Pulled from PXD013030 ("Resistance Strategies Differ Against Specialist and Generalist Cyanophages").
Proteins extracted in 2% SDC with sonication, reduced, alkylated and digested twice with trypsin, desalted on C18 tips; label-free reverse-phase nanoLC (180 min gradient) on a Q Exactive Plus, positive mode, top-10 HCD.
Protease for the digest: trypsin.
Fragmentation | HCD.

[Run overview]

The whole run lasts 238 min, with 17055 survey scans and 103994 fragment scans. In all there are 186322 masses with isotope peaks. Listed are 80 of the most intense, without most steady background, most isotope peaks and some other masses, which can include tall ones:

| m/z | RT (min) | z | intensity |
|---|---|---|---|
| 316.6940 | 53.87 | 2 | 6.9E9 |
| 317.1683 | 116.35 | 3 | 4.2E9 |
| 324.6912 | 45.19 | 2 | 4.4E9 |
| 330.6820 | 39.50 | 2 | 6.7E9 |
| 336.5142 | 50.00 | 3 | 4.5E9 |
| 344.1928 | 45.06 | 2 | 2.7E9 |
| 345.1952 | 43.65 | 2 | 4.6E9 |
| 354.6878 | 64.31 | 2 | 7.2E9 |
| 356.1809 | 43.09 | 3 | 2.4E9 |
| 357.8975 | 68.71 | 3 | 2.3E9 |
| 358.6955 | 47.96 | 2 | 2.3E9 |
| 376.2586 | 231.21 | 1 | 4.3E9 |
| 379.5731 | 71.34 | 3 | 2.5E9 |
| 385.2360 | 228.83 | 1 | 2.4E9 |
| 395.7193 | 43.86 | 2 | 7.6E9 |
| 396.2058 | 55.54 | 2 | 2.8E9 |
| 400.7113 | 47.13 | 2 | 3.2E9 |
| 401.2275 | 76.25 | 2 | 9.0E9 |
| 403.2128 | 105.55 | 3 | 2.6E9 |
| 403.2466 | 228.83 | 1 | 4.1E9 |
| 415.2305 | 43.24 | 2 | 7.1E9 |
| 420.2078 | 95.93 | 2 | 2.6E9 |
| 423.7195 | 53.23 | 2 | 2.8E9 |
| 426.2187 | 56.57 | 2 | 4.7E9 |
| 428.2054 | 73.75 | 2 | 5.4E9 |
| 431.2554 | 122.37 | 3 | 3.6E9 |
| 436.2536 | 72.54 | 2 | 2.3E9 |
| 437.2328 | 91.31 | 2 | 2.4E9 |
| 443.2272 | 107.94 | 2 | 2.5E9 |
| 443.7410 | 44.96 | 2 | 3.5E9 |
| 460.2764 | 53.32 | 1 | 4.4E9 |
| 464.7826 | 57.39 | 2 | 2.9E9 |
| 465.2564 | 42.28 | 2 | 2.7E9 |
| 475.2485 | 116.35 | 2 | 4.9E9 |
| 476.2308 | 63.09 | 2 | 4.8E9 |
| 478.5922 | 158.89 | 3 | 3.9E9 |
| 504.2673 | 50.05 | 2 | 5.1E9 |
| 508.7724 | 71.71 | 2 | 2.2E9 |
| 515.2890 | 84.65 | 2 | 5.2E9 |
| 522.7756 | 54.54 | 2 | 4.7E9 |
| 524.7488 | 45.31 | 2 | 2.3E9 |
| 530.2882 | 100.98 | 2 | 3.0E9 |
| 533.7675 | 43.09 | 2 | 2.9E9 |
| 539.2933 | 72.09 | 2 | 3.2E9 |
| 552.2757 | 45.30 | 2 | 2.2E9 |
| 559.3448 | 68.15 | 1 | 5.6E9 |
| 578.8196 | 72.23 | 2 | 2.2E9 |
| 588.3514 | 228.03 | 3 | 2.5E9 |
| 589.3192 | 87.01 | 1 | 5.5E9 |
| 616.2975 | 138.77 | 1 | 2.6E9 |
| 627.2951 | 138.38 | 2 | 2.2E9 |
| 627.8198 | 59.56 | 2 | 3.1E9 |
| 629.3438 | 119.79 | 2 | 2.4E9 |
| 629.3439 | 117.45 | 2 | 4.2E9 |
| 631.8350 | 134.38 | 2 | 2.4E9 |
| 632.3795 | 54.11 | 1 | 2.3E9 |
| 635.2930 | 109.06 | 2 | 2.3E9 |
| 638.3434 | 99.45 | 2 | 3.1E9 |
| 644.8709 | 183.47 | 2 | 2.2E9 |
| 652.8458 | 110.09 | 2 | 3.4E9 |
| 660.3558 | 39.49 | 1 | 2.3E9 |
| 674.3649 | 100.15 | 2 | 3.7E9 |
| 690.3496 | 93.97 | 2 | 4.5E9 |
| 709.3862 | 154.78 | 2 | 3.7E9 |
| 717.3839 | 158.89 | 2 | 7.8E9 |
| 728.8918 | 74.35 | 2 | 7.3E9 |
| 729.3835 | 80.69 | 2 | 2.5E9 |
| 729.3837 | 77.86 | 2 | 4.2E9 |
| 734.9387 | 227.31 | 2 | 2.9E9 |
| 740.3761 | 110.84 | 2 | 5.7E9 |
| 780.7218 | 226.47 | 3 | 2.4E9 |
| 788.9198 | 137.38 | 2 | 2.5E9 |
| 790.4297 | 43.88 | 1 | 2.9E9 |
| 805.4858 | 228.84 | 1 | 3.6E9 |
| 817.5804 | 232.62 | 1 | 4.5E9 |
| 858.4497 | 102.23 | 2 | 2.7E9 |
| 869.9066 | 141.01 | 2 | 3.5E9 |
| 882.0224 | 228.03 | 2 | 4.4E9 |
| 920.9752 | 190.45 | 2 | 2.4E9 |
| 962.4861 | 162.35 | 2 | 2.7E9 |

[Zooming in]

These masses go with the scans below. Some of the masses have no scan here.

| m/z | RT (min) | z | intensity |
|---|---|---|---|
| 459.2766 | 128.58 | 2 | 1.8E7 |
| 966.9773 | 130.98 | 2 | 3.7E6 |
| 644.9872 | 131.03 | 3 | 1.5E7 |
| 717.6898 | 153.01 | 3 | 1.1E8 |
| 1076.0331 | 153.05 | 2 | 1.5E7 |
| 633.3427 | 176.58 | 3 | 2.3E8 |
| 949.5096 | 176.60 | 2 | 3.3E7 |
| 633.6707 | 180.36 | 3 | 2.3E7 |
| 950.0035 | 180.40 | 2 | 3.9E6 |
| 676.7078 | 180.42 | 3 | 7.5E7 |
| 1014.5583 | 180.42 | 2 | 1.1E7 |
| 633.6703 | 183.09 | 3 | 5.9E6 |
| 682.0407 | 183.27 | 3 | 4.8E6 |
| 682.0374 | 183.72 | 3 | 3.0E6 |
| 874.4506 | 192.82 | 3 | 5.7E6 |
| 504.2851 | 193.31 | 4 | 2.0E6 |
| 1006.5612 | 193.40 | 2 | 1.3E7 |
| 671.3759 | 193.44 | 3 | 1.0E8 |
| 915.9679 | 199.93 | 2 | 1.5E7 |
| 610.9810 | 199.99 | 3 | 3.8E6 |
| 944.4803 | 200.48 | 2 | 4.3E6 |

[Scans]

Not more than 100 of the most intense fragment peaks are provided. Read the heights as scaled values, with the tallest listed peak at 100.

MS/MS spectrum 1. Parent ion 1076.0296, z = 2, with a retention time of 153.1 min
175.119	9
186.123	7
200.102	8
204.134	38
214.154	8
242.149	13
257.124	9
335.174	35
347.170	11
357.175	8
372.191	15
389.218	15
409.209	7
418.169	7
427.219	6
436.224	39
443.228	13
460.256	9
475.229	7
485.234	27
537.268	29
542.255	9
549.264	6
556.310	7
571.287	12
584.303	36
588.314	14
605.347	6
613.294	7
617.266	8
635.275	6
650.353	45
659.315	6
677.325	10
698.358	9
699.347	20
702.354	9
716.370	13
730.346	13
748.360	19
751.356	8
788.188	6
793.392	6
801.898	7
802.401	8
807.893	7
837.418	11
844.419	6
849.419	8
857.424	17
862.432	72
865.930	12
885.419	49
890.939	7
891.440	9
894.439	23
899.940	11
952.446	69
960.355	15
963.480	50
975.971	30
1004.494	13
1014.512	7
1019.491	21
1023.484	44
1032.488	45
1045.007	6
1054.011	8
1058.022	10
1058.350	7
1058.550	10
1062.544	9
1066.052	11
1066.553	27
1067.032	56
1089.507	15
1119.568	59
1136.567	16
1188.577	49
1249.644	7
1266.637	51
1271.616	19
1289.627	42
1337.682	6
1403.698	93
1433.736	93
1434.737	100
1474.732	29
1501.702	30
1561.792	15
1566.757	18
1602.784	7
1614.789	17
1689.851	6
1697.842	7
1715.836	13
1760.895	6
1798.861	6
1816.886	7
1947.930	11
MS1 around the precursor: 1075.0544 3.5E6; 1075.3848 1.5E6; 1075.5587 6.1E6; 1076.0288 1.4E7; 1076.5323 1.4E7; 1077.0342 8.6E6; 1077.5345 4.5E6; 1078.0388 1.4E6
Fragment annotation: 204.134 [y2 +GK]; 335.174 [y3 +M]; 436.224 [y4 +T]; 537.268 [y5 +T]; 650.353 [y6 +L]; 862.432 [y8 +PD]; 963.480 [y9 +T]; 1062.544 [y10 +V]; 1119.568 [y11 +G]; 1266.637 [y12 +F]; 1403.698 [y13 +H]; 702.354 [y13(2+)]; 1474.732 [y14 +A]; 1602.784 [y15 +Q]; 801.898 [y15(2+)]; 837.418 [y16(2+) +A]; 865.930 [y17(2+) +G]; 894.439 [y18(2+) +G]; 975.971 [y19(2+) +Y]; 1019.491 [y20(2+) +S]; 549.264 [b6]; 677.325 [b7 +Q]; 748.360 [b8 +A]; 885.419 [b9 +H]; 1032.488 [b10 +F]; 1089.507 [b11 +G]; 1188.577 [b12 +V]; 1289.627 [b13 +T]; 1501.702 [b15 +PD]; 751.356 [b15(2+)]; 1614.789 [b16 +L]; 807.893 [b16(2+)]; 1715.836 [b17 +T]; 1816.886 [b18 +T]; 1947.930 [b19 +M]; 186.123 [y2-H2O]; 844.419 [y8-H2O]; 793.392 [y15-NH3(2+)]; 659.315 [b7-H2O]; 730.346 [b8-H2O]; 1271.616 [b13-H2O]; 849.419 [b17-H2O(2+)]; 1798.861 [b18-H2O]; 899.940 [b18-H2O(2+)]; 857.424 [a9]; 1004.494 [a10]; 1067.032 [precursor-H2O(2+)]; 200.102 [internal AQ]; 257.124 [internal GAQ]; 427.219 [internal TPDL]; 802.401 [y15(2+) M+1]
Rank 1: ISYGGAQAHFGVTPDLTTMGK, firm, 99%

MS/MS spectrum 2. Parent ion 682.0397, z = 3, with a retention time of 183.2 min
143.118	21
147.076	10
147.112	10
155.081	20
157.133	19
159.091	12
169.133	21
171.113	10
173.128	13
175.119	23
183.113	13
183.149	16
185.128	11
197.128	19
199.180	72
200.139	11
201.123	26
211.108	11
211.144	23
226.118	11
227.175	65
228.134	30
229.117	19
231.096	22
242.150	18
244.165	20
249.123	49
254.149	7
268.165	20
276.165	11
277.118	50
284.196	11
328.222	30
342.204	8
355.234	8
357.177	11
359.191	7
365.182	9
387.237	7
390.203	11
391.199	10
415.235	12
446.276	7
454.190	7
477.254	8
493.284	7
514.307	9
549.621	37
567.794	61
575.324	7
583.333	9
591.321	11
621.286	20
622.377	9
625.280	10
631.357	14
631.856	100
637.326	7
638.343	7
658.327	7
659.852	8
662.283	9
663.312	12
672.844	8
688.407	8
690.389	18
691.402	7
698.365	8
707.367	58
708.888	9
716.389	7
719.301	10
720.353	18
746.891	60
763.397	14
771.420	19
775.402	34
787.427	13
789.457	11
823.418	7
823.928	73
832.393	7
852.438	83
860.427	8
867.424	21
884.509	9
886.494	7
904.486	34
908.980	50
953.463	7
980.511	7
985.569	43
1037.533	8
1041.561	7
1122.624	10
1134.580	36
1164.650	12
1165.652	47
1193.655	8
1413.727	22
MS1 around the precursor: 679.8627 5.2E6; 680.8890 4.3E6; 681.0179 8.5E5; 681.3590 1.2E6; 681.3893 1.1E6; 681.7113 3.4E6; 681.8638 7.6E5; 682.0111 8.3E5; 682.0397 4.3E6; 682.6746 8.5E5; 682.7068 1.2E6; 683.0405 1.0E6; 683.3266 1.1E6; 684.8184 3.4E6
Fragment annotation: 147.112 [y1 +K]; 244.165 [y2 +P]; 591.321 [y5 +M(diox)IA]; 690.389 [y6 +V]; 789.457 [y7 +V]; 904.486 [y8 +D]; 1413.727 [y13]; 707.367 [y13(2+)]; 771.420 [y14(2+) +K]; 884.509 [y16(2+) +LI]; 277.118 [b2 +FE]; 390.203 [b3 +L]; 1041.561 [b9]; 698.365 [y13-H2O(2+)]; 1122.624 [b10-H2O]; 249.123 [a2]
Rank 1: FELIKPPTDVDVVM(diox)IAPK, good, 90%

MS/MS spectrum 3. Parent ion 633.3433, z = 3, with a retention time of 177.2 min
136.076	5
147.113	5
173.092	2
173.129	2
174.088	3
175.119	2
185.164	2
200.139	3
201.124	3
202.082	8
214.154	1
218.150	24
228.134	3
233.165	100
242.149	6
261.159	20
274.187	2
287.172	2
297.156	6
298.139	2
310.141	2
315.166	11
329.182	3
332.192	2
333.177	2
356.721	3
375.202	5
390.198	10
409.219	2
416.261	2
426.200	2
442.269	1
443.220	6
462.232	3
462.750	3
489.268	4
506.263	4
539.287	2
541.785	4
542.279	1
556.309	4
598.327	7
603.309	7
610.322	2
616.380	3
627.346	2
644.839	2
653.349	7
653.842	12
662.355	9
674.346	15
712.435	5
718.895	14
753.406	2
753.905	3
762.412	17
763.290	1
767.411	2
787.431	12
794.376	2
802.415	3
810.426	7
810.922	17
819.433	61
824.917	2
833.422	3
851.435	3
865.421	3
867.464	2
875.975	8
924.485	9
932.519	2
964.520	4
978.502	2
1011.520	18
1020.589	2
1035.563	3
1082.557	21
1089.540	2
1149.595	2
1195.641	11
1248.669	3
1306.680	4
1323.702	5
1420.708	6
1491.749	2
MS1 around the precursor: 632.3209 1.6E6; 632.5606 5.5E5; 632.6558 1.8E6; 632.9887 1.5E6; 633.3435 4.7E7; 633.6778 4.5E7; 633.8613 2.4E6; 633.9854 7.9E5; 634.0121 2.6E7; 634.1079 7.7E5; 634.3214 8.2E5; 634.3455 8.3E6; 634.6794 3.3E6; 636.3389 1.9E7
Fragment annotation: 147.113 [y1 +K]; 218.150 [y2 +A]; 333.177 [y3 +D]; 390.198 [y4 +G]; 489.268 [y5 +V]; 603.309 [y6 +N]; 674.346 [y7 +A]; 787.431 [y8 +L]; 924.485 [y9 +H]; 462.750 [y9(2+)]; 1011.520 [y10 +S]; 506.263 [y10(2+)]; 1082.557 [y11 +A]; 541.785 [y11(2+)]; 1195.641 [y12 +L]; 598.327 [y12(2+)]; 1323.702 [y13 +Q]; 662.355 [y13(2+)]; 718.895 [y14(2+) +L]; 762.412 [y15(2+) +S]; 819.433 [y16(2+) +N]; 875.975 [y17(2+) +I]; 261.159 [b2 +FI]; 375.202 [b3 +N]; 462.232 [b4 +S]; 200.139 [y2-H2O]; 201.124 [y2-NH3]; 315.166 [y3-H2O]; 1306.680 [y13-NH3]; 653.349 [y13-H2O(2+)]; 653.842 [y13-NH3(2+)]; 753.406 [y15-H2O(2+)]; 753.905 [y15-NH3(2+)]; 810.426 [y16-H2O(2+)]; 810.922 [y16-NH3(2+)]; 233.165 [a2]; 174.088 [internal NS-CO]; 202.082 [internal NS]; 214.154 [internal LQ-CO]; 228.134 [internal IN]; 242.149 [internal LQ]; 329.182 [internal SLQ]; 409.219 [internal LASH]; 442.269 [internal SLQL]
Rank 1: FINSLQLASHLANVGDAK, firm, 99%

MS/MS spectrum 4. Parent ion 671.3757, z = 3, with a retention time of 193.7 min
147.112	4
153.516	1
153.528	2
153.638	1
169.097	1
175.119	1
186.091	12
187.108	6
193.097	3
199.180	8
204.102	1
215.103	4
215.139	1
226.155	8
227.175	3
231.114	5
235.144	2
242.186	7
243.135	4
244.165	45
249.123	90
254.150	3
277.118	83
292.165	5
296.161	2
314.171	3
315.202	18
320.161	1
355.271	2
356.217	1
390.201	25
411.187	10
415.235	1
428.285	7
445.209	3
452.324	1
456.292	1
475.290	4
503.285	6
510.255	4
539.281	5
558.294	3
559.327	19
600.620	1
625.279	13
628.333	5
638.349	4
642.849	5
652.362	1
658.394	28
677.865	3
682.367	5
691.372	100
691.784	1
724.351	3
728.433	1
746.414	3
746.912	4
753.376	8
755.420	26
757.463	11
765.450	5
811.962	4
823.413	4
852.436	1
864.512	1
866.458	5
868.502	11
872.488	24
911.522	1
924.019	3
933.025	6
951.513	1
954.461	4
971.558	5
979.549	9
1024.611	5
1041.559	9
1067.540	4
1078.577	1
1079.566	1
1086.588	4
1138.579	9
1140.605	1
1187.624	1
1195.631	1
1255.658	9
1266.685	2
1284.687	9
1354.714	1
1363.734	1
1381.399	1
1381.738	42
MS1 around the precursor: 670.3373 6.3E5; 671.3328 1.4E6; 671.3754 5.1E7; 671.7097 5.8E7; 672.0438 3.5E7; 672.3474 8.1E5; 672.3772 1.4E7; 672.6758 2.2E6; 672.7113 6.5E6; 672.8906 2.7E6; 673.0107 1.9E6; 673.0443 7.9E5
Relative to scan 2, the neutral mass is about 31.99 Da lighter. Recurring here: that scan's b2, b3, b9, y1 and y2. Moved by the same mass: scan 2's y5 to 559.327, y6 to 658.394, y7 to 757.463, y8 to 872.488, y13 to 1381.738.
Fragment annotation: 147.112 [y1 +K]; 244.165 [y2 +P]; 315.202 [y3 +A]; 428.285 [y4 +I]; 559.327 [y5 +M]; 658.394 [y6 +V]; 757.463 [y7 +V]; 872.488 [y8 +D]; 971.558 [y9 +V]; 1086.588 [y10 +D]; 1187.624 [y11 +T]; 1284.687 [y12 +P]; 642.849 [y12(2+)]; 1381.738 [y13 +P]; 691.372 [y13(2+)]; 755.420 [y14(2+) +K]; 811.962 [y15(2+) +I]; 868.502 [y16(2+) +L]; 933.025 [y17(2+) +E]; 277.118 [b2 +FE]; 390.201 [b3 +L]; 503.285 [b4 +I]; 728.433 [b6 +KP]; 1041.559 [b9 +PTD]; 1255.658 [b11 +VD]; 628.333 [b11(2+)]; 1354.714 [b12 +V]; 677.865 [b12(2+)]; 226.155 [y2-H2O]; 1266.685 [y12-H2O]; 1363.734 [y13-H2O]; 682.367 [y13-H2O(2+)]; 746.414 [y14-H2O(2+)]; 746.912 [y14-NH3(2+)]; 924.019 [y17-H2O(2+)]; 249.123 [a2]; 475.290 [a4]; 169.097 [internal AP]; 187.108 [internal DV-CO]; 199.180 [internal LI-CO]; 215.103 [internal DV]; 215.139 [internal EL-CO]; 227.175 [internal LI]; 231.114 [internal VM]; 242.186 [internal IK]; 243.135 [internal EL]; 296.161 [internal PPT]; 314.171 [internal VDV]; 355.271 [internal LIK]; 356.217 [internal ELI]; 411.187 [internal PPTD]; 415.235 [internal VMIA]; 445.209 [internal DVVM]; 452.324 [internal LIKP]; 510.255 [internal PPTDV]; 625.279 [internal PPTDVD]
Rank 1: FELIKPPTDVDVVMIAPK, firm, 99%

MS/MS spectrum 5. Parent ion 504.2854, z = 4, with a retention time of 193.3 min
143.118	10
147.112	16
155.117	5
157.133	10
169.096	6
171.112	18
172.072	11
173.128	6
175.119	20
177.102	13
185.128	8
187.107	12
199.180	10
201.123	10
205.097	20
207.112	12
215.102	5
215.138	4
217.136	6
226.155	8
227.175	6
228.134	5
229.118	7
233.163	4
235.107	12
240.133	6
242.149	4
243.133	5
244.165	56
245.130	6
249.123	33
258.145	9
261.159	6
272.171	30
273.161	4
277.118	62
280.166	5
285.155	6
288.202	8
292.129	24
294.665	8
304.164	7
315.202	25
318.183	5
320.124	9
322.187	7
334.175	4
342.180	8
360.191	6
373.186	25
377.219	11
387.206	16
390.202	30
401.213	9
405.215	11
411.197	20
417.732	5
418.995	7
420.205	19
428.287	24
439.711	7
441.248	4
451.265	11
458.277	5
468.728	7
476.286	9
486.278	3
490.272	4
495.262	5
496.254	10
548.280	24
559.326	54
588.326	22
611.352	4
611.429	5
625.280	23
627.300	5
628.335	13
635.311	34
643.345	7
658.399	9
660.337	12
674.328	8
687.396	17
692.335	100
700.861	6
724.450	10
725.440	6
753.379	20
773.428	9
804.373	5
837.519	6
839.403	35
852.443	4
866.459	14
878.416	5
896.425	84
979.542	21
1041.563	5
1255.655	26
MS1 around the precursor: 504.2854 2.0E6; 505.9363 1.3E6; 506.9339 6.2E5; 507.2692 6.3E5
Fragment annotation: 147.112 [y1 +K]; 244.165 [y2 +P]; 315.202 [y3 +A]; 428.287 [y4 +I]; 559.326 [y5 +M]; 280.166 [y5(2+)]; 658.399 [y6 +V]; 486.278 [y9(2+) +VDV]; 277.118 [b2 +FE]; 390.202 [b3 +L]; 1041.563 [b9]; 1255.655 [b11 +VD]; 628.335 [b11(2+)]; 226.155 [y2-H2O]; 249.123 [a2]; 625.280 [internal PPTDVD]; 627.300 [internal PTDVDV]
Rank 1: FELIKPPTDVDVVMIAPK isolated at M+2, firm, 99%

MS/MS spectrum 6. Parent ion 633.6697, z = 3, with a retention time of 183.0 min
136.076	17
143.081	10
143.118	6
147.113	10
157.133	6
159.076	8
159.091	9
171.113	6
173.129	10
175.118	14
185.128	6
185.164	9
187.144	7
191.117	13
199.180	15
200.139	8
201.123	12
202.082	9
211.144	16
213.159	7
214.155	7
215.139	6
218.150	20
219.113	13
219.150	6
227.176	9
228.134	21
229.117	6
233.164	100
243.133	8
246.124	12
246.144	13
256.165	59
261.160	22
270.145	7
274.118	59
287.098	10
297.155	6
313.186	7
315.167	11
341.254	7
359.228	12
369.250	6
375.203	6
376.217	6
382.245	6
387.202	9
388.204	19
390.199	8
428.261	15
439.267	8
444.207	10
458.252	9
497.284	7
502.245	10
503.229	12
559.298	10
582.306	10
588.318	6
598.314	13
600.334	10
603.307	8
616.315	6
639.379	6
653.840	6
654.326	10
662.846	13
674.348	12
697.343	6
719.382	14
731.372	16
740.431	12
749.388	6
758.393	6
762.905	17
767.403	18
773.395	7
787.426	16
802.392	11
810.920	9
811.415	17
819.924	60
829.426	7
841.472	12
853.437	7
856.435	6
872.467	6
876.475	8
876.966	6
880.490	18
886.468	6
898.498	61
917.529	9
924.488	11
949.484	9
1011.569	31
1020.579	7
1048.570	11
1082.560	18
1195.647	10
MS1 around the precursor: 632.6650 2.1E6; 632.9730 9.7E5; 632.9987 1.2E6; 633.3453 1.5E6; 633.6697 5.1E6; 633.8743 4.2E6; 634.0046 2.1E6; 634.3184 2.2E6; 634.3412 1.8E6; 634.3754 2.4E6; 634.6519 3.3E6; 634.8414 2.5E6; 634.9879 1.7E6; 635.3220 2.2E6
Against scan 3, the neutral mass is about 0.98 Da heavier. The peaks in common include scan 3's y2, y4, y6, y7, y8, y9, y11 and y12. Shifted by that mass, divided by the ion's charge: that scan's y13(2+) to 662.846, y14(2+) to 719.382, y15(2+) to 762.905, y16(2+) to 819.924, y17(2+) to 876.475.
Fragment annotation: 147.113 [y1 +K]; 218.150 [y2 +A]; 390.199 [y4 +GD]; 603.307 [y6 +NV]; 674.348 [y7 +A]; 787.426 [y8 +L]; 924.488 [y9 +H]; 1082.560 [y11 +AS]; 1195.647 [y12 +L]; 662.846 [y13(2+) +Q(deam)]; 719.382 [y14(2+) +L]; 762.905 [y15(2+) +S]; 819.924 [y16(2+) +N]; 876.475 [y17(2+) +I]; 261.160 [b2 +FI]; 375.203 [b3 +N]; 200.139 [y2-H2O]; 201.123 [y2-NH3]; 315.167 [y3-H2O]; 653.840 [y13-H2O(2+)]; 654.326 [y13-NH3(2+)]; 810.920 [y16-H2O(2+)]; 811.415 [y16-NH3(2+)]; 233.164 [a2]; 444.207 [internal NSLQ(deam)]
Rank 1: FINSLQ(deam)LASHLANVGDAK, firm, 99%

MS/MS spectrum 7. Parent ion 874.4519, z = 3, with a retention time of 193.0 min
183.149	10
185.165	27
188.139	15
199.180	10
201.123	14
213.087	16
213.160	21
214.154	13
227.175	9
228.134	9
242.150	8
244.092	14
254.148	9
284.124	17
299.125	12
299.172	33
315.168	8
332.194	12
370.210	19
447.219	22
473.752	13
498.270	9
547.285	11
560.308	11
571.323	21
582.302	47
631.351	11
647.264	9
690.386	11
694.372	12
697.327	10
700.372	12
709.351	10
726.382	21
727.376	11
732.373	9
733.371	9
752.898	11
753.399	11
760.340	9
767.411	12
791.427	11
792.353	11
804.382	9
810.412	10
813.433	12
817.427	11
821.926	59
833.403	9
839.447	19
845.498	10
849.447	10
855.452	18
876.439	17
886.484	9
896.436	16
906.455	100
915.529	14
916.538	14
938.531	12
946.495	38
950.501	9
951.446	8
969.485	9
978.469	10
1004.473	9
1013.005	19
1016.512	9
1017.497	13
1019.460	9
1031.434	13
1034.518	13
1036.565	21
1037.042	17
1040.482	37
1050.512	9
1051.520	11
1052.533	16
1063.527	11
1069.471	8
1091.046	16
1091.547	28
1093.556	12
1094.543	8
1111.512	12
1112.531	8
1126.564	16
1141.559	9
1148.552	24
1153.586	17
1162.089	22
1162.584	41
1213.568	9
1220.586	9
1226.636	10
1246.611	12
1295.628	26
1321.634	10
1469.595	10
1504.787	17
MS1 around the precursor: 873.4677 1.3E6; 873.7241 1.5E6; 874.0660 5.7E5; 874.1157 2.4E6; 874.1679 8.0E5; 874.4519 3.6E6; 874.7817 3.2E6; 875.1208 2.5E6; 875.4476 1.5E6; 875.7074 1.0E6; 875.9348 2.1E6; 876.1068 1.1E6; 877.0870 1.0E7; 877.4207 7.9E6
Fragment annotation: 694.372 [y6]; 906.455 [y8 +PD]; 1034.518 [y9 +Q]; 1148.552 [y10 +N]; 1295.628 [y11 +F]; 213.160 [b2 +VI]; 726.382 [b8]; 839.447 [b9 +I]; 938.531 [b10 +V]; 1226.636 [b14]; 1016.512 [y9-H2O]; 1017.497 [y9-NH3]; 833.403 [y16-NH3(2+)]; 709.351 [b8-NH3]; 185.165 [a2]; 299.172 [internal NAI]; 370.210 [internal ANAI]; 647.264 [internal PDYAEA]
Rank 1: VIEAGANAIVSGSGVFNQPDYAEAIK isolated at M+1, good, 90%

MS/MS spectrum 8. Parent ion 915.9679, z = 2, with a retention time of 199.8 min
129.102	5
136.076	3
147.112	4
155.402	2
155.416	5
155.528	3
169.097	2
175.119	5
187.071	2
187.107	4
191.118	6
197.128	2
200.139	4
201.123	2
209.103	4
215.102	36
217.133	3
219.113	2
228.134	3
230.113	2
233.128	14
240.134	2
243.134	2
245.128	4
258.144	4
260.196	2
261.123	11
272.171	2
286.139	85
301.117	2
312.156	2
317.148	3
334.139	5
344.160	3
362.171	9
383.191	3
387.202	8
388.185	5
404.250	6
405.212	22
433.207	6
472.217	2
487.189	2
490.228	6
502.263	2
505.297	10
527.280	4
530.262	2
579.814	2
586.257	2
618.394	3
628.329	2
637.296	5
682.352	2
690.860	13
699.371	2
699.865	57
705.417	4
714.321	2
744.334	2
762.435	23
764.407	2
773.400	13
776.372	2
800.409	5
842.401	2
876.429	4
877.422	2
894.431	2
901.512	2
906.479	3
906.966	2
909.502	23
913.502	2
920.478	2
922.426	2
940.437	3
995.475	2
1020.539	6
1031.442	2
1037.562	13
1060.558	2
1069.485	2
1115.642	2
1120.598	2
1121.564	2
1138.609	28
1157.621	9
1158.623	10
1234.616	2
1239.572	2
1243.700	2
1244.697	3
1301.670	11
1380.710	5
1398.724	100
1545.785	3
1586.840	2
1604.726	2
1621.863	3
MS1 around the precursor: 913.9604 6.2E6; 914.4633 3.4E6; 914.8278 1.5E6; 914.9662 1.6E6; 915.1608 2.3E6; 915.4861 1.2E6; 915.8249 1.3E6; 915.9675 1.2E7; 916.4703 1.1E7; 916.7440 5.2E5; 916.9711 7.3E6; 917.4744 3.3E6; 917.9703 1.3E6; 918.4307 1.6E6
Fragment annotation: 147.112 [y1 +K]; 260.196 [y2 +L]; 404.250 [y4 +GS]; 505.297 [y5 +T]; 705.417 [y7 +SI]; 762.435 [y8 +G]; 909.502 [y9 +F]; 1037.562 [y10 +Q]; 1138.609 [y11 +T]; 1301.670 [y12 +Y]; 1398.724 [y13 +P]; 699.865 [y13(2+)]; 1545.785 [y14 +F]; 773.400 [y14(2+)]; 215.102 [b2 +VD]; 286.139 [b3 +A]; 433.207 [b4 +F]; 530.262 [b5 +P]; 922.426 [b8 +YTQ]; 129.102 [y1-H2O]; 1020.539 [y10-NH3]; 1120.598 [y11-H2O]; 1380.710 [y13-H2O]; 690.860 [y13-H2O(2+)]; 800.409 [y15-NH3(2+)]; 187.107 [a2]; 258.144 [a3]; 405.212 [a4]; 502.263 [a5]; 894.431 [a8]; 906.966 [precursor-H2O(2+)]; 187.071 [internal DA]; 191.118 [internal AF-CO]; 201.123 [internal SI]; 217.133 [internal FP-CO]; 219.113 [internal AF]; 230.113 [internal TQ]; 233.128 [internal PY-CO]; 245.128 [internal FP]; 261.123 [internal PY]; 334.139 [internal DAF]; 344.160 [internal PYT-H2O]; 362.171 [internal PYT]; 490.228 [internal PYTQ]; 637.296 [internal PYTQF]; 136.076 [imm Y]
Rank 1: VDAFPYTQFGSITGSLK, firm, 99%

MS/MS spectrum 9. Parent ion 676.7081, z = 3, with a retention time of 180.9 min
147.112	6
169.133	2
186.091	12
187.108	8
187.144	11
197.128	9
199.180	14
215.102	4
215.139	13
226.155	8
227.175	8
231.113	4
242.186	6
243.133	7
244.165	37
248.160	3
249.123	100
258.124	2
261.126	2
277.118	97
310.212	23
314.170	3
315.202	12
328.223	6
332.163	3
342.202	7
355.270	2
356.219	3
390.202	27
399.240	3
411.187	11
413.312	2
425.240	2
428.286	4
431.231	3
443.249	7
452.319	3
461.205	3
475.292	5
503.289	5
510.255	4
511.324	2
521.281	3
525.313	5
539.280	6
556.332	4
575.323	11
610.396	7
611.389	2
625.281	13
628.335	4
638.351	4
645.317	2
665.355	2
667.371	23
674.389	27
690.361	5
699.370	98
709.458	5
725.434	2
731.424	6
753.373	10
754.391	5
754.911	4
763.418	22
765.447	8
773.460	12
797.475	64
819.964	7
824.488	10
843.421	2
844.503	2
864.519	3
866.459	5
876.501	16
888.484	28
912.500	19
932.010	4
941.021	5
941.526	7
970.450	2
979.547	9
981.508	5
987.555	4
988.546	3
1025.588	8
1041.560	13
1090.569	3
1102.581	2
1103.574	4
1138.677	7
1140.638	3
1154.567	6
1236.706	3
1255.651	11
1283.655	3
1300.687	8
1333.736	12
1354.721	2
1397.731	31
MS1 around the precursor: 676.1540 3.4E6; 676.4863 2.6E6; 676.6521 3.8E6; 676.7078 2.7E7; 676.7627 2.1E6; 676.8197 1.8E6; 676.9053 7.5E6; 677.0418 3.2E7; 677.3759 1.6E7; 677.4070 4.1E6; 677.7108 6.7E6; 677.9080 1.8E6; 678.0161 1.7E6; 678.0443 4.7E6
Relative to scan 4, this peptide measures about 16.00 Da heavier. Recurring here: scan 4's b9, b11, b11(2+), b12, y1, y2, y3 and y4. Shifted by that mass: scan 4's y5 to 575.323, y6 to 674.389, y7 to 773.460, y8 to 888.484, y9 to 987.555.
Fragment annotation: 147.112 [y1 +K]; 244.165 [y2 +P]; 315.202 [y3 +A]; 428.286 [y4 +I]; 575.323 [y5 +M(ox)]; 674.389 [y6 +V]; 773.460 [y7 +V]; 888.484 [y8 +D]; 987.555 [y9 +V]; 1102.581 [y10 +D]; 1300.687 [y12 +PT]; 1397.731 [y13 +P]; 699.370 [y13(2+)]; 763.418 [y14(2+) +K]; 819.964 [y15(2+) +I]; 876.501 [y16(2+) +L]; 941.021 [y17(2+) +E]; 277.118 [b2 +FE]; 390.202 [b3 +L]; 503.289 [b4 +I]; 1041.560 [b9]; 521.281 [b9(2+)]; 1140.638 [b10 +V]; 1255.651 [b11 +D]; 628.335 [b11(2+)]; 1354.721 [b12 +V]; 226.155 [y2-H2O]; 511.324 [y5-CH4SO]; 610.396 [y6-CH4SO]; 709.458 [y7-CH4SO]; 824.488 [y8-CH4SO]; 1283.655 [y12-NH3]; 1333.736 [y13-CH4SO]; 667.371 [y13-CH4SO(2+)]; 690.361 [y13-H2O(2+)]; 844.503 [y16-CH4SO(2+)]; 932.010 [y17-H2O(2+)]; 249.123 [a2]; 475.292 [a4]; 187.108 [internal DV-CO]; 199.180 [internal LI-CO]; 215.102 [internal DV]; 227.175 [internal LI]; 242.186 [internal IK]; 243.133 [internal EL]; 261.126 [internal M(ox)I]; 314.170 [internal VDV]; 332.163 [internal M(ox)IA]; 355.270 [internal LIK]; 356.219 [internal ELI]; 411.187 [internal PPTD]; 431.231 [internal VM(ox)IA]; 452.319 [internal LIKP]; 461.205 [internal DVVM(ox)]; 510.255 [internal PPTDV]; 625.281 [internal PPTDVD]; 941.526 [y17(2+) M+1]
Rank 1: FELIKPPTDVDVVM(ox)IAPK, firm, 99%
Another precursor seems to contribute: ITLLDPPELITK, 2+, precursor 676.90. Ions: 215.139 [b2]; 248.160 [y2]; 328.223 [b3]; 556.332 [b5]; 797.475 [y7]; 912.500 [y8]; 1025.588 [y9]; 1138.677 [y10]

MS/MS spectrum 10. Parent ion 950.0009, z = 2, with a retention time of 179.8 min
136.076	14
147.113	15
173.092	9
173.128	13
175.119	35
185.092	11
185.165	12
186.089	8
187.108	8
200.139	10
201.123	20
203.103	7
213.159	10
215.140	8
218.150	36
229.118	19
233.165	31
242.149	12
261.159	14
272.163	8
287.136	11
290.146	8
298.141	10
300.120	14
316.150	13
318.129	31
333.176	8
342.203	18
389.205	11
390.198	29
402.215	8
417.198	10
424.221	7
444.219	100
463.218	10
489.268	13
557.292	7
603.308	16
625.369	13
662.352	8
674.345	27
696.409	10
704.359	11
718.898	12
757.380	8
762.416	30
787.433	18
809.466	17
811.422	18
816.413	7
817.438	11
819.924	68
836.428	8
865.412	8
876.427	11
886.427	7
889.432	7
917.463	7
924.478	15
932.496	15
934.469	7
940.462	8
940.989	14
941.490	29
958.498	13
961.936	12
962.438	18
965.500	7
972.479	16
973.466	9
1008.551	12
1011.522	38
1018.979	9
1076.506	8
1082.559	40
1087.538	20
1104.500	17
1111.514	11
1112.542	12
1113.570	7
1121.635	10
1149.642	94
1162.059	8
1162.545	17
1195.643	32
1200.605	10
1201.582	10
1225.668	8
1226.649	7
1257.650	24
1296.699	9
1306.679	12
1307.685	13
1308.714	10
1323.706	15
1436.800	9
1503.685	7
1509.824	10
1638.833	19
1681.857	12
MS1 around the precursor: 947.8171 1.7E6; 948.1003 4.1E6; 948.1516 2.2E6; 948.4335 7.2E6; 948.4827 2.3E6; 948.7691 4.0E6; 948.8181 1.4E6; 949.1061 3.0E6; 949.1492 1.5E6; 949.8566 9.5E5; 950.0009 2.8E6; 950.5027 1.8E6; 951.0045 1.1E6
Same neutral mass as scan 6, at another charge, but 3 min earlier. A modification may sit on another residue here, which would move the fragments between the two sites. Recurring here: that scan's y4, y6, y7, y8, y9, y11, y12 and y16(2+).
Fragment annotation: 147.113 [y1 +K]; 218.150 [y2 +A]; 333.176 [y3 +D]; 390.198 [y4 +G]; 489.268 [y5 +V]; 603.308 [y6 +N]; 674.345 [y7 +A]; 787.433 [y8 +L]; 924.478 [y9 +H]; 1011.522 [y10 +S]; 1082.559 [y11 +A]; 1195.643 [y12 +L]; 1323.706 [y13 +Q]; 662.352 [y13(2+)]; 1436.800 [y14 +L]; 718.898 [y14(2+)]; 762.416 [y15(2+) +S]; 1638.833 [y16 +N(deam)]; 819.924 [y16(2+)]; 261.159 [b2 +FI]; 463.218 [b4 +N(deam)S]; 704.359 [b6 +LQ]; 817.438 [b7 +L]; 1225.668 [b11]; 1296.699 [b12 +A]; 1509.824 [b14 +NV]; 1681.857 [b16 +GD]; 200.139 [y2-H2O]; 201.123 [y2-NH3]; 316.150 [y3-NH3]; 1306.679 [y13-NH3]; 811.422 [y16-NH3(2+)]; 958.498 [b9-NH3]; 233.165 [a2]; 940.989 [precursor-H2O(2+)]; 941.490 [precursor-NH3(2+)]; 186.089 [internal AN]; 229.118 [internal IN(deam)]; 242.149 [internal LQ]; 1307.685 [y13-NH3 M+1]
Rank 1: FIN(deam)SLQLASHLANVGDAK, firm, 99%

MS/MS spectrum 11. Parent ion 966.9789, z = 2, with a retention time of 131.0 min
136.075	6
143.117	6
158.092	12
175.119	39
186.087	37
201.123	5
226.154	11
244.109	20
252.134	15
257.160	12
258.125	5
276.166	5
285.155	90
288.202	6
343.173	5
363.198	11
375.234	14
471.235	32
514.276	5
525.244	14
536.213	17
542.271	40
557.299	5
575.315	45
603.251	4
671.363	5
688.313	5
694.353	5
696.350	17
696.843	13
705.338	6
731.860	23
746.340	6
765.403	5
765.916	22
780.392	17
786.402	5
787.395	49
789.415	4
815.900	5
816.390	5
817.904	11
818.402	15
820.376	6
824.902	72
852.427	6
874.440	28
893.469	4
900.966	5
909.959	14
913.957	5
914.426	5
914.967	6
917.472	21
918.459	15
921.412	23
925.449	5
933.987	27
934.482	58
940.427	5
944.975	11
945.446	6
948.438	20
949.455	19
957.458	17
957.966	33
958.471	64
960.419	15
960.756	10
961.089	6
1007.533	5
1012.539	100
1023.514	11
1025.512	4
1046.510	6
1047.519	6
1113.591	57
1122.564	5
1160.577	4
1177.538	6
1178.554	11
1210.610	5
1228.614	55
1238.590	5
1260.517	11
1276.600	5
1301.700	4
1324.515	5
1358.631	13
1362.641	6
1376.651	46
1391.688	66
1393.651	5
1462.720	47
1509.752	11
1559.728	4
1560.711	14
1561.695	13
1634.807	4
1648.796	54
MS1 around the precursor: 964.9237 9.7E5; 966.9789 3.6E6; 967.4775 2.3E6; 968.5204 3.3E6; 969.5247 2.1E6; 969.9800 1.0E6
Fragment annotation: 175.119 [y1 +R]; 288.202 [y2 +I]; 375.234 [y3 +S]; 575.315 [y5 +AE]; 787.395 [y7 +PD]; 1012.539 [y9 +PK]; 1113.591 [y10 +T]; 557.299 [y10(2+)]; 1228.614 [y11 +D]; 1391.688 [y12 +Y]; 696.350 [y12(2+)]; 1462.720 [y13 +A]; 731.860 [y13(2+)]; 1648.796 [y14 +W]; 824.902 [y14(2+)]; 874.440 [y15(2+) +V]; 909.959 [y16(2+) +A]; 186.087 [b2 +NA]; 285.155 [b3 +V]; 471.235 [b4 +W]; 542.271 [b5 +A]; 705.338 [b6 +Y]; 921.412 [b8 +DT]; 1358.631 [b12]; 1210.610 [y11-H2O]; 815.900 [y14-H2O(2+)]; 816.390 [y14-NH3(2+)]; 525.244 [b5-NH3]; 688.313 [b6-NH3]; 158.092 [a2]; 257.160 [a3]; 514.276 [a5]; 957.966 [precursor-H2O(2+)]; 958.471 [precursor-NH3(2+)]; 201.123 [internal SI]; 226.154 [internal PK]; 258.125 [internal WA]; 536.213 [internal WAYD]; 136.075 [imm Y]
Rank 1: NAVWAYDTPKPDAESIR, firm, 99%

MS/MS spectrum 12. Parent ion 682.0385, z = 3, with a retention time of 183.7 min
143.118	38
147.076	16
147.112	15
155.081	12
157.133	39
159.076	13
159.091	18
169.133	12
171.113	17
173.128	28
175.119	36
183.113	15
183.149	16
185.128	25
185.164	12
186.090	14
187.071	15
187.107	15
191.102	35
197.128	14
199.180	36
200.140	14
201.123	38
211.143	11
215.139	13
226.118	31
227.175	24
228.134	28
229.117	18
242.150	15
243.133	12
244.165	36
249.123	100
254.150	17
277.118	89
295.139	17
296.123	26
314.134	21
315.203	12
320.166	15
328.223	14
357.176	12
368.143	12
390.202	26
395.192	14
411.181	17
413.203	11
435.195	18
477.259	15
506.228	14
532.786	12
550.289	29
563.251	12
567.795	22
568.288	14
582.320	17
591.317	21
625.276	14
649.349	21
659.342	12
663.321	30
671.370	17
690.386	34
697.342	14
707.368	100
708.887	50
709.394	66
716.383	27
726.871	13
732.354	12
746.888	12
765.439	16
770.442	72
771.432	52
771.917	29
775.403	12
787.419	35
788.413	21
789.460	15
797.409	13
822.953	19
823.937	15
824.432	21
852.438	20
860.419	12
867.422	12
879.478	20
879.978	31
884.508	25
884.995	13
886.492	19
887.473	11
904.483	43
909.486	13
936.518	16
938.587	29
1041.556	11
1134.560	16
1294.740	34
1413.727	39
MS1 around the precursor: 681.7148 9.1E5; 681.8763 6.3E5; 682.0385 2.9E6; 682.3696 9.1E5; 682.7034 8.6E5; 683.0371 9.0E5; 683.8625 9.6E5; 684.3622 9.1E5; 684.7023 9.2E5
Same precursor as scan 2 and at about the same time. Shared peaks include scan 2's y1, y2, y5, y6, y7, y8, y13 and y13(2+).
Fragment annotation: 147.112 [y1 +K]; 244.165 [y2 +P]; 315.203 [y3 +A]; 591.317 [y5 +M(diox)I]; 690.386 [y6 +V]; 789.460 [y7 +V]; 904.483 [y8 +D]; 1413.727 [y13]; 707.368 [y13(2+)]; 277.118 [b2 +FE]; 390.202 [b3 +L]; 1041.556 [b9]; 249.123 [a2]; 296.123 [internal PTD-H2O]; 314.134 [internal PTD]; 413.203 [internal PTDV]
Rank 1: FELIKPPTDVDVVM(diox)IAPK, good, 90%

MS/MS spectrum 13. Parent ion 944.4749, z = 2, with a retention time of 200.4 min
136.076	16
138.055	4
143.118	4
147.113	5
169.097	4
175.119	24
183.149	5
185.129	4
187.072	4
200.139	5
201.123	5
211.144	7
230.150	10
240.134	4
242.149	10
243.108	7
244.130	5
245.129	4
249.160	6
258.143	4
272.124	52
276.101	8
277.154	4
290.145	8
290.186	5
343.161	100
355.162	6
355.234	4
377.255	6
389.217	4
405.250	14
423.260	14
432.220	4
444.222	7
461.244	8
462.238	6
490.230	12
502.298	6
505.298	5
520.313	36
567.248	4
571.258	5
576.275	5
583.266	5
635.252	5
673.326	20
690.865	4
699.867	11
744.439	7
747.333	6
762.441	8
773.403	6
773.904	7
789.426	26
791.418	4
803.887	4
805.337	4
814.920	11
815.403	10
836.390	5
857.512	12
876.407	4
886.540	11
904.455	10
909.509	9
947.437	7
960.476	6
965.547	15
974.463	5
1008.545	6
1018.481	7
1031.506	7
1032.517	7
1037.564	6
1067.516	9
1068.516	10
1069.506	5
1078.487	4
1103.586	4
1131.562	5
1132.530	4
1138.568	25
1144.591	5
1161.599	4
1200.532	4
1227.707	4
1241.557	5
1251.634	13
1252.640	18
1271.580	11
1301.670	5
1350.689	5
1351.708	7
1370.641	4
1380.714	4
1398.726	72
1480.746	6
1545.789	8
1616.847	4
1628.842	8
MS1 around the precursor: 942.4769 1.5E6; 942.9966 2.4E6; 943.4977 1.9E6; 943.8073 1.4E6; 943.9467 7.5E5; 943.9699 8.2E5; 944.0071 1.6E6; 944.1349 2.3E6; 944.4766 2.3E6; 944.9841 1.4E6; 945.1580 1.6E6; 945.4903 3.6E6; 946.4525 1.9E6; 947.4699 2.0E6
Against scan 8, the neutral mass is about 57.01 Da heavier. The peaks in common include that scan's y8, y9, y10, y12, y13, y13(2+), y14 and y14(2+). Moved by the same mass: scan 8's b2 to 272.124, b3 to 343.161, b4 to 490.230.
Fragment annotation: 147.113 [y1 +K]; 505.298 [y5]; 762.441 [y8 +GSI]; 909.509 [y9 +F]; 1037.564 [y10 +Q]; 1301.670 [y12 +YT]; 1398.726 [y13 +P]; 699.867 [y13(2+)]; 1545.789 [y14 +F]; 773.403 [y14(2+)]; 272.124 [b2 +(cam)-VD]; 343.161 [b3 +A]; 490.230 [b4 +F]; 1380.714 [y13-H2O]; 690.865 [y13-H2O(2+)]; 244.130 [a2]; 462.238 [a4]; 240.134 [internal GSI-H2O]; 258.143 [internal GSI]; 136.076 [imm Y]; 773.904 [y14(2+) M+1]
Rank 1: (cam)-VDAFPYTQFGSITGSLK, fair, 65% / VD(cam)AFPYTQFGSITGSLK, speculative, 5%
These differ only in where the modification sits.

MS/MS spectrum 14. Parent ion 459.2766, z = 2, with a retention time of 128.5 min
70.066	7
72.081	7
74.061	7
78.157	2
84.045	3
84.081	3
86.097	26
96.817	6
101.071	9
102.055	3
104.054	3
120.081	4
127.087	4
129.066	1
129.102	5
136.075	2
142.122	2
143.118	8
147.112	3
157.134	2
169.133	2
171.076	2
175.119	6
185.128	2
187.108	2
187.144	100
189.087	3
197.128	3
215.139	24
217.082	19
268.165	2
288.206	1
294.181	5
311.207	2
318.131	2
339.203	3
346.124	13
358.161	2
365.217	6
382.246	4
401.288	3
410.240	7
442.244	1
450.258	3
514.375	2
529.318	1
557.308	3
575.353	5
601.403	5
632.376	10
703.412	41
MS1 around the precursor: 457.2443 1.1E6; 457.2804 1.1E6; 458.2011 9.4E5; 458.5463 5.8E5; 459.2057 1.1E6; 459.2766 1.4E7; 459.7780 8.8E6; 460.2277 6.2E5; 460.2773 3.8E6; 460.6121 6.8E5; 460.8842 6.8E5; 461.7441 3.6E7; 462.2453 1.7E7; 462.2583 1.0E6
Fragment annotation: 147.112 [y1 +K]; 294.181 [y2 +F]; 365.217 [y3 +A]; 575.353 [y5 +PL]; 632.376 [y6 +G]; 703.412 [y7 +A]; 215.139 [b2 +TL]; 129.102 [y1-H2O]; 197.128 [b2-H2O]; 268.165 [b3-H2O]; 74.061 [a1]; 187.144 [a2]; 101.071 [internal AG-CO]; 129.066 [internal AG]; 157.134 [internal LA-CO]; 185.128 [internal LA]; 339.203 [internal LAGP]; 70.066 [imm P]; 84.081 [imm K-NH3]; 86.097 [imm L/I]; 120.081 [imm F]
Rank 1: TLAGPLAFK, firm, 99%

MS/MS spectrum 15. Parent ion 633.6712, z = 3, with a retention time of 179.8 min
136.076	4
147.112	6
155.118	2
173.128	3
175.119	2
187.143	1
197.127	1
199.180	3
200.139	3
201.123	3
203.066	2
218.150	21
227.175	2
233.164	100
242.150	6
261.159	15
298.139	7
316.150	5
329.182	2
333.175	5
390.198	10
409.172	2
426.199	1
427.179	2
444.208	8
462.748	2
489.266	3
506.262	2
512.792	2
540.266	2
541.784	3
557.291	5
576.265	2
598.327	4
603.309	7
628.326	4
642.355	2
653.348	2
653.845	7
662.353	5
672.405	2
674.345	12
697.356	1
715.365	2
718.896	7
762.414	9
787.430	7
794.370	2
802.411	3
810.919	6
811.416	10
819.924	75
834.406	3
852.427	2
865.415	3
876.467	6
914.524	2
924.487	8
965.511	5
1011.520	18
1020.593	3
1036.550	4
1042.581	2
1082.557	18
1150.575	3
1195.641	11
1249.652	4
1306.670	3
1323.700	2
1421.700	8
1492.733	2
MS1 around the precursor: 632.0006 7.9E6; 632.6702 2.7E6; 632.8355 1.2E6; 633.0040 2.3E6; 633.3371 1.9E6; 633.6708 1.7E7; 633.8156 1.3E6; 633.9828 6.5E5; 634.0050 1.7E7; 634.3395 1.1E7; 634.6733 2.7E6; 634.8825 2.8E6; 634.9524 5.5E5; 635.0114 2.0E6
The same precursor as scan 6, but 3 min earlier. A modification may sit on another residue here, which would move the fragments between the two sites. Recurring here: that scan's y6, y7, y8, y9, y11, y12, y16(2+) and y17(2+).
Fragment annotation: 147.112 [y1 +K]; 218.150 [y2 +A]; 333.175 [y3 +D]; 390.198 [y4 +G]; 489.266 [y5 +V]; 603.309 [y6 +N]; 674.345 [y7 +A]; 787.430 [y8 +L]; 924.487 [y9 +H]; 462.748 [y9(2+)]; 1011.520 [y10 +S]; 506.262 [y10(2+)]; 1082.557 [y11 +A]; 541.784 [y11(2+)]; 1195.641 [y12 +L]; 598.327 [y12(2+)]; 1323.700 [y13 +Q]; 662.353 [y13(2+)]; 718.896 [y14(2+) +L]; 762.414 [y15(2+) +S]; 819.924 [y16(2+) +N(deam)]; 876.467 [y17(2+) +I]; 261.159 [b2 +FI]; 200.139 [y2-H2O]; 201.123 [y2-NH3]; 316.150 [y3-NH3]; 1306.670 [y13-NH3]; 653.348 [y13-H2O(2+)]; 653.845 [y13-NH3(2+)]; 810.919 [y16-H2O(2+)]; 811.416 [y16-NH3(2+)]; 697.356 [b13-NH3(2+)]; 233.164 [a2]; 203.066 [internal N(deam)S]; 242.150 [internal LQ]; 329.182 [internal SLQ]; 444.208 [internal N(deam)SLQ]
Rank 1: FIN(deam)SLQLASHLANVGDAK, firm, 99%

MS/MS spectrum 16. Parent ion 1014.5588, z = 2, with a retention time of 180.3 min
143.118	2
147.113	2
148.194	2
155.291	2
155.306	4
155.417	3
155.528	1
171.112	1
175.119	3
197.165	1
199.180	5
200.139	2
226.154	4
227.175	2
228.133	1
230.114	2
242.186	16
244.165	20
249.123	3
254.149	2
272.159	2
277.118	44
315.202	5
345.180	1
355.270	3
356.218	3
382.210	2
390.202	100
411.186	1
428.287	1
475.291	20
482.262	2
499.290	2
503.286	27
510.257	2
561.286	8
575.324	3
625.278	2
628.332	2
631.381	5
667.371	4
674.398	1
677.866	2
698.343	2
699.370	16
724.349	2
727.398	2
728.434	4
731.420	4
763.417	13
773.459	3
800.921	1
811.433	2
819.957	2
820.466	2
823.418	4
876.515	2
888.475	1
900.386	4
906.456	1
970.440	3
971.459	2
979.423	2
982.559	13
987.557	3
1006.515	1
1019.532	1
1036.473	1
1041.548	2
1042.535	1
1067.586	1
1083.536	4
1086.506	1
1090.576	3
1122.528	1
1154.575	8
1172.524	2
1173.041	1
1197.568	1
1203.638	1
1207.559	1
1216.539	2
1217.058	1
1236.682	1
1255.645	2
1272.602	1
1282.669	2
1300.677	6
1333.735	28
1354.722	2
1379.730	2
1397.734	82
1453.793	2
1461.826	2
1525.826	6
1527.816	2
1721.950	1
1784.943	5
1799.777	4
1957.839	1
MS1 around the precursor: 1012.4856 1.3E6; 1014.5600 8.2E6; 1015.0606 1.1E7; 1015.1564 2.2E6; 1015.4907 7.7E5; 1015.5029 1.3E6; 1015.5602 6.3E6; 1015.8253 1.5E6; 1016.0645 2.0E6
The same neutral mass as scan 9, at another charge. The peaks in common include scan 9's y5, y7, y9, y12, y13, y13(2+), y14(2+) and y15(2+).
Fragment annotation: 147.113 [y1 +K]; 244.165 [y2 +P]; 315.202 [y3 +A]; 428.287 [y4 +I]; 575.324 [y5 +M(ox)]; 773.459 [y7 +VV]; 987.557 [y9 +VD]; 1203.638 [y11 +TD]; 1300.677 [y12 +P]; 1397.734 [y13 +P]; 699.370 [y13(2+)]; 1525.826 [y14 +K]; 763.417 [y14(2+)]; 819.957 [y15(2+) +I]; 277.118 [b2 +FE]; 390.202 [b3 +L]; 503.286 [b4 +I]; 631.381 [b5 +K]; 728.434 [b6 +P]; 1255.645 [b11]; 628.332 [b11(2+)]; 1354.722 [b12 +V]; 677.866 [b12(2+)]; 1453.793 [b13 +V]; 727.398 [b13(2+)]; 800.921 [b14(2+) +M(ox)]; 1784.943 [b16 +IA]; 226.154 [y2-H2O]; 1236.682 [y12-CH4SO]; 1282.669 [y12-H2O]; 1333.735 [y13-CH4SO]; 1379.730 [y13-H2O]; 667.371 [y13-CH4SO(2+)]; 1461.826 [y14-CH4SO]; 731.420 [y14-CH4SO(2+)]; 249.123 [a2]; 475.291 [a4]; 982.559 [precursor-CH4SO(2+)]; 199.180 [internal LI-CO]; 227.175 [internal LI]; 242.186 [internal IK]; 355.270 [internal LIK]; 356.218 [internal ELI]; 411.186 [internal PPTD]; 510.257 [internal PPTDV]; 625.278 [internal PPTDVD]; 820.466 [y15(2+) M+1]
Rank 1: FELIKPPTDVDVVM(ox)IAPK, firm, 99%

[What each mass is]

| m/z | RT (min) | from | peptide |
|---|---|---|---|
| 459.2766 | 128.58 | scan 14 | TLAGPLAFK |
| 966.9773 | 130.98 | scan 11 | NAVWAYDTPKPDAESIR |
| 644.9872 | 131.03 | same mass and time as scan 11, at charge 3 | NAVWAYDTPKPDAESIR |
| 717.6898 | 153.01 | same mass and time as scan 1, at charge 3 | ISYGGAQAHFGVTPDLTTMGK |
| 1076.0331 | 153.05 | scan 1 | ISYGGAQAHFGVTPDLTTMGK |
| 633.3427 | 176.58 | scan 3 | FINSLQLASHLANVGDAK |
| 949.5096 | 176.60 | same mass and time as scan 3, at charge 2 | FINSLQLASHLANVGDAK |
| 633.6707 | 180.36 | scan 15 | FIN(deam)SLQLASHLANVGDAK |
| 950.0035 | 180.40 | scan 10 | FIN(deam)SLQLASHLANVGDAK |
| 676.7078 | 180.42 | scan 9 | FELIKPPTDVDVVM(ox)IAPK |
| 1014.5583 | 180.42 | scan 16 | FELIKPPTDVDVVM(ox)IAPK |
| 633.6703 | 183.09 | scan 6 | FINSLQ(deam)LASHLANVGDAK |
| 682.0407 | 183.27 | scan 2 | FELIKPPTDVDVVM(diox)IAPK |
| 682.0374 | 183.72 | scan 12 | FELIKPPTDVDVVM(diox)IAPK |
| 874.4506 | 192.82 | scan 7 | VIEAGANAIVSGSGVFNQPDYAEAIK isolated at M+1 |
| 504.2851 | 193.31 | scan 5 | FELIKPPTDVDVVMIAPK isolated at M+2 |
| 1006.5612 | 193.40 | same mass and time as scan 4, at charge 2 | FELIKPPTDVDVVMIAPK |
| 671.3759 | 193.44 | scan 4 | FELIKPPTDVDVVMIAPK |
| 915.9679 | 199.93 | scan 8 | VDAFPYTQFGSITGSLK |
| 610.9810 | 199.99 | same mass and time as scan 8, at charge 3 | VDAFPYTQFGSITGSLK |
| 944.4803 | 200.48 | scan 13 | (cam)-VDAFPYTQFGSITGSLK (uncertain) |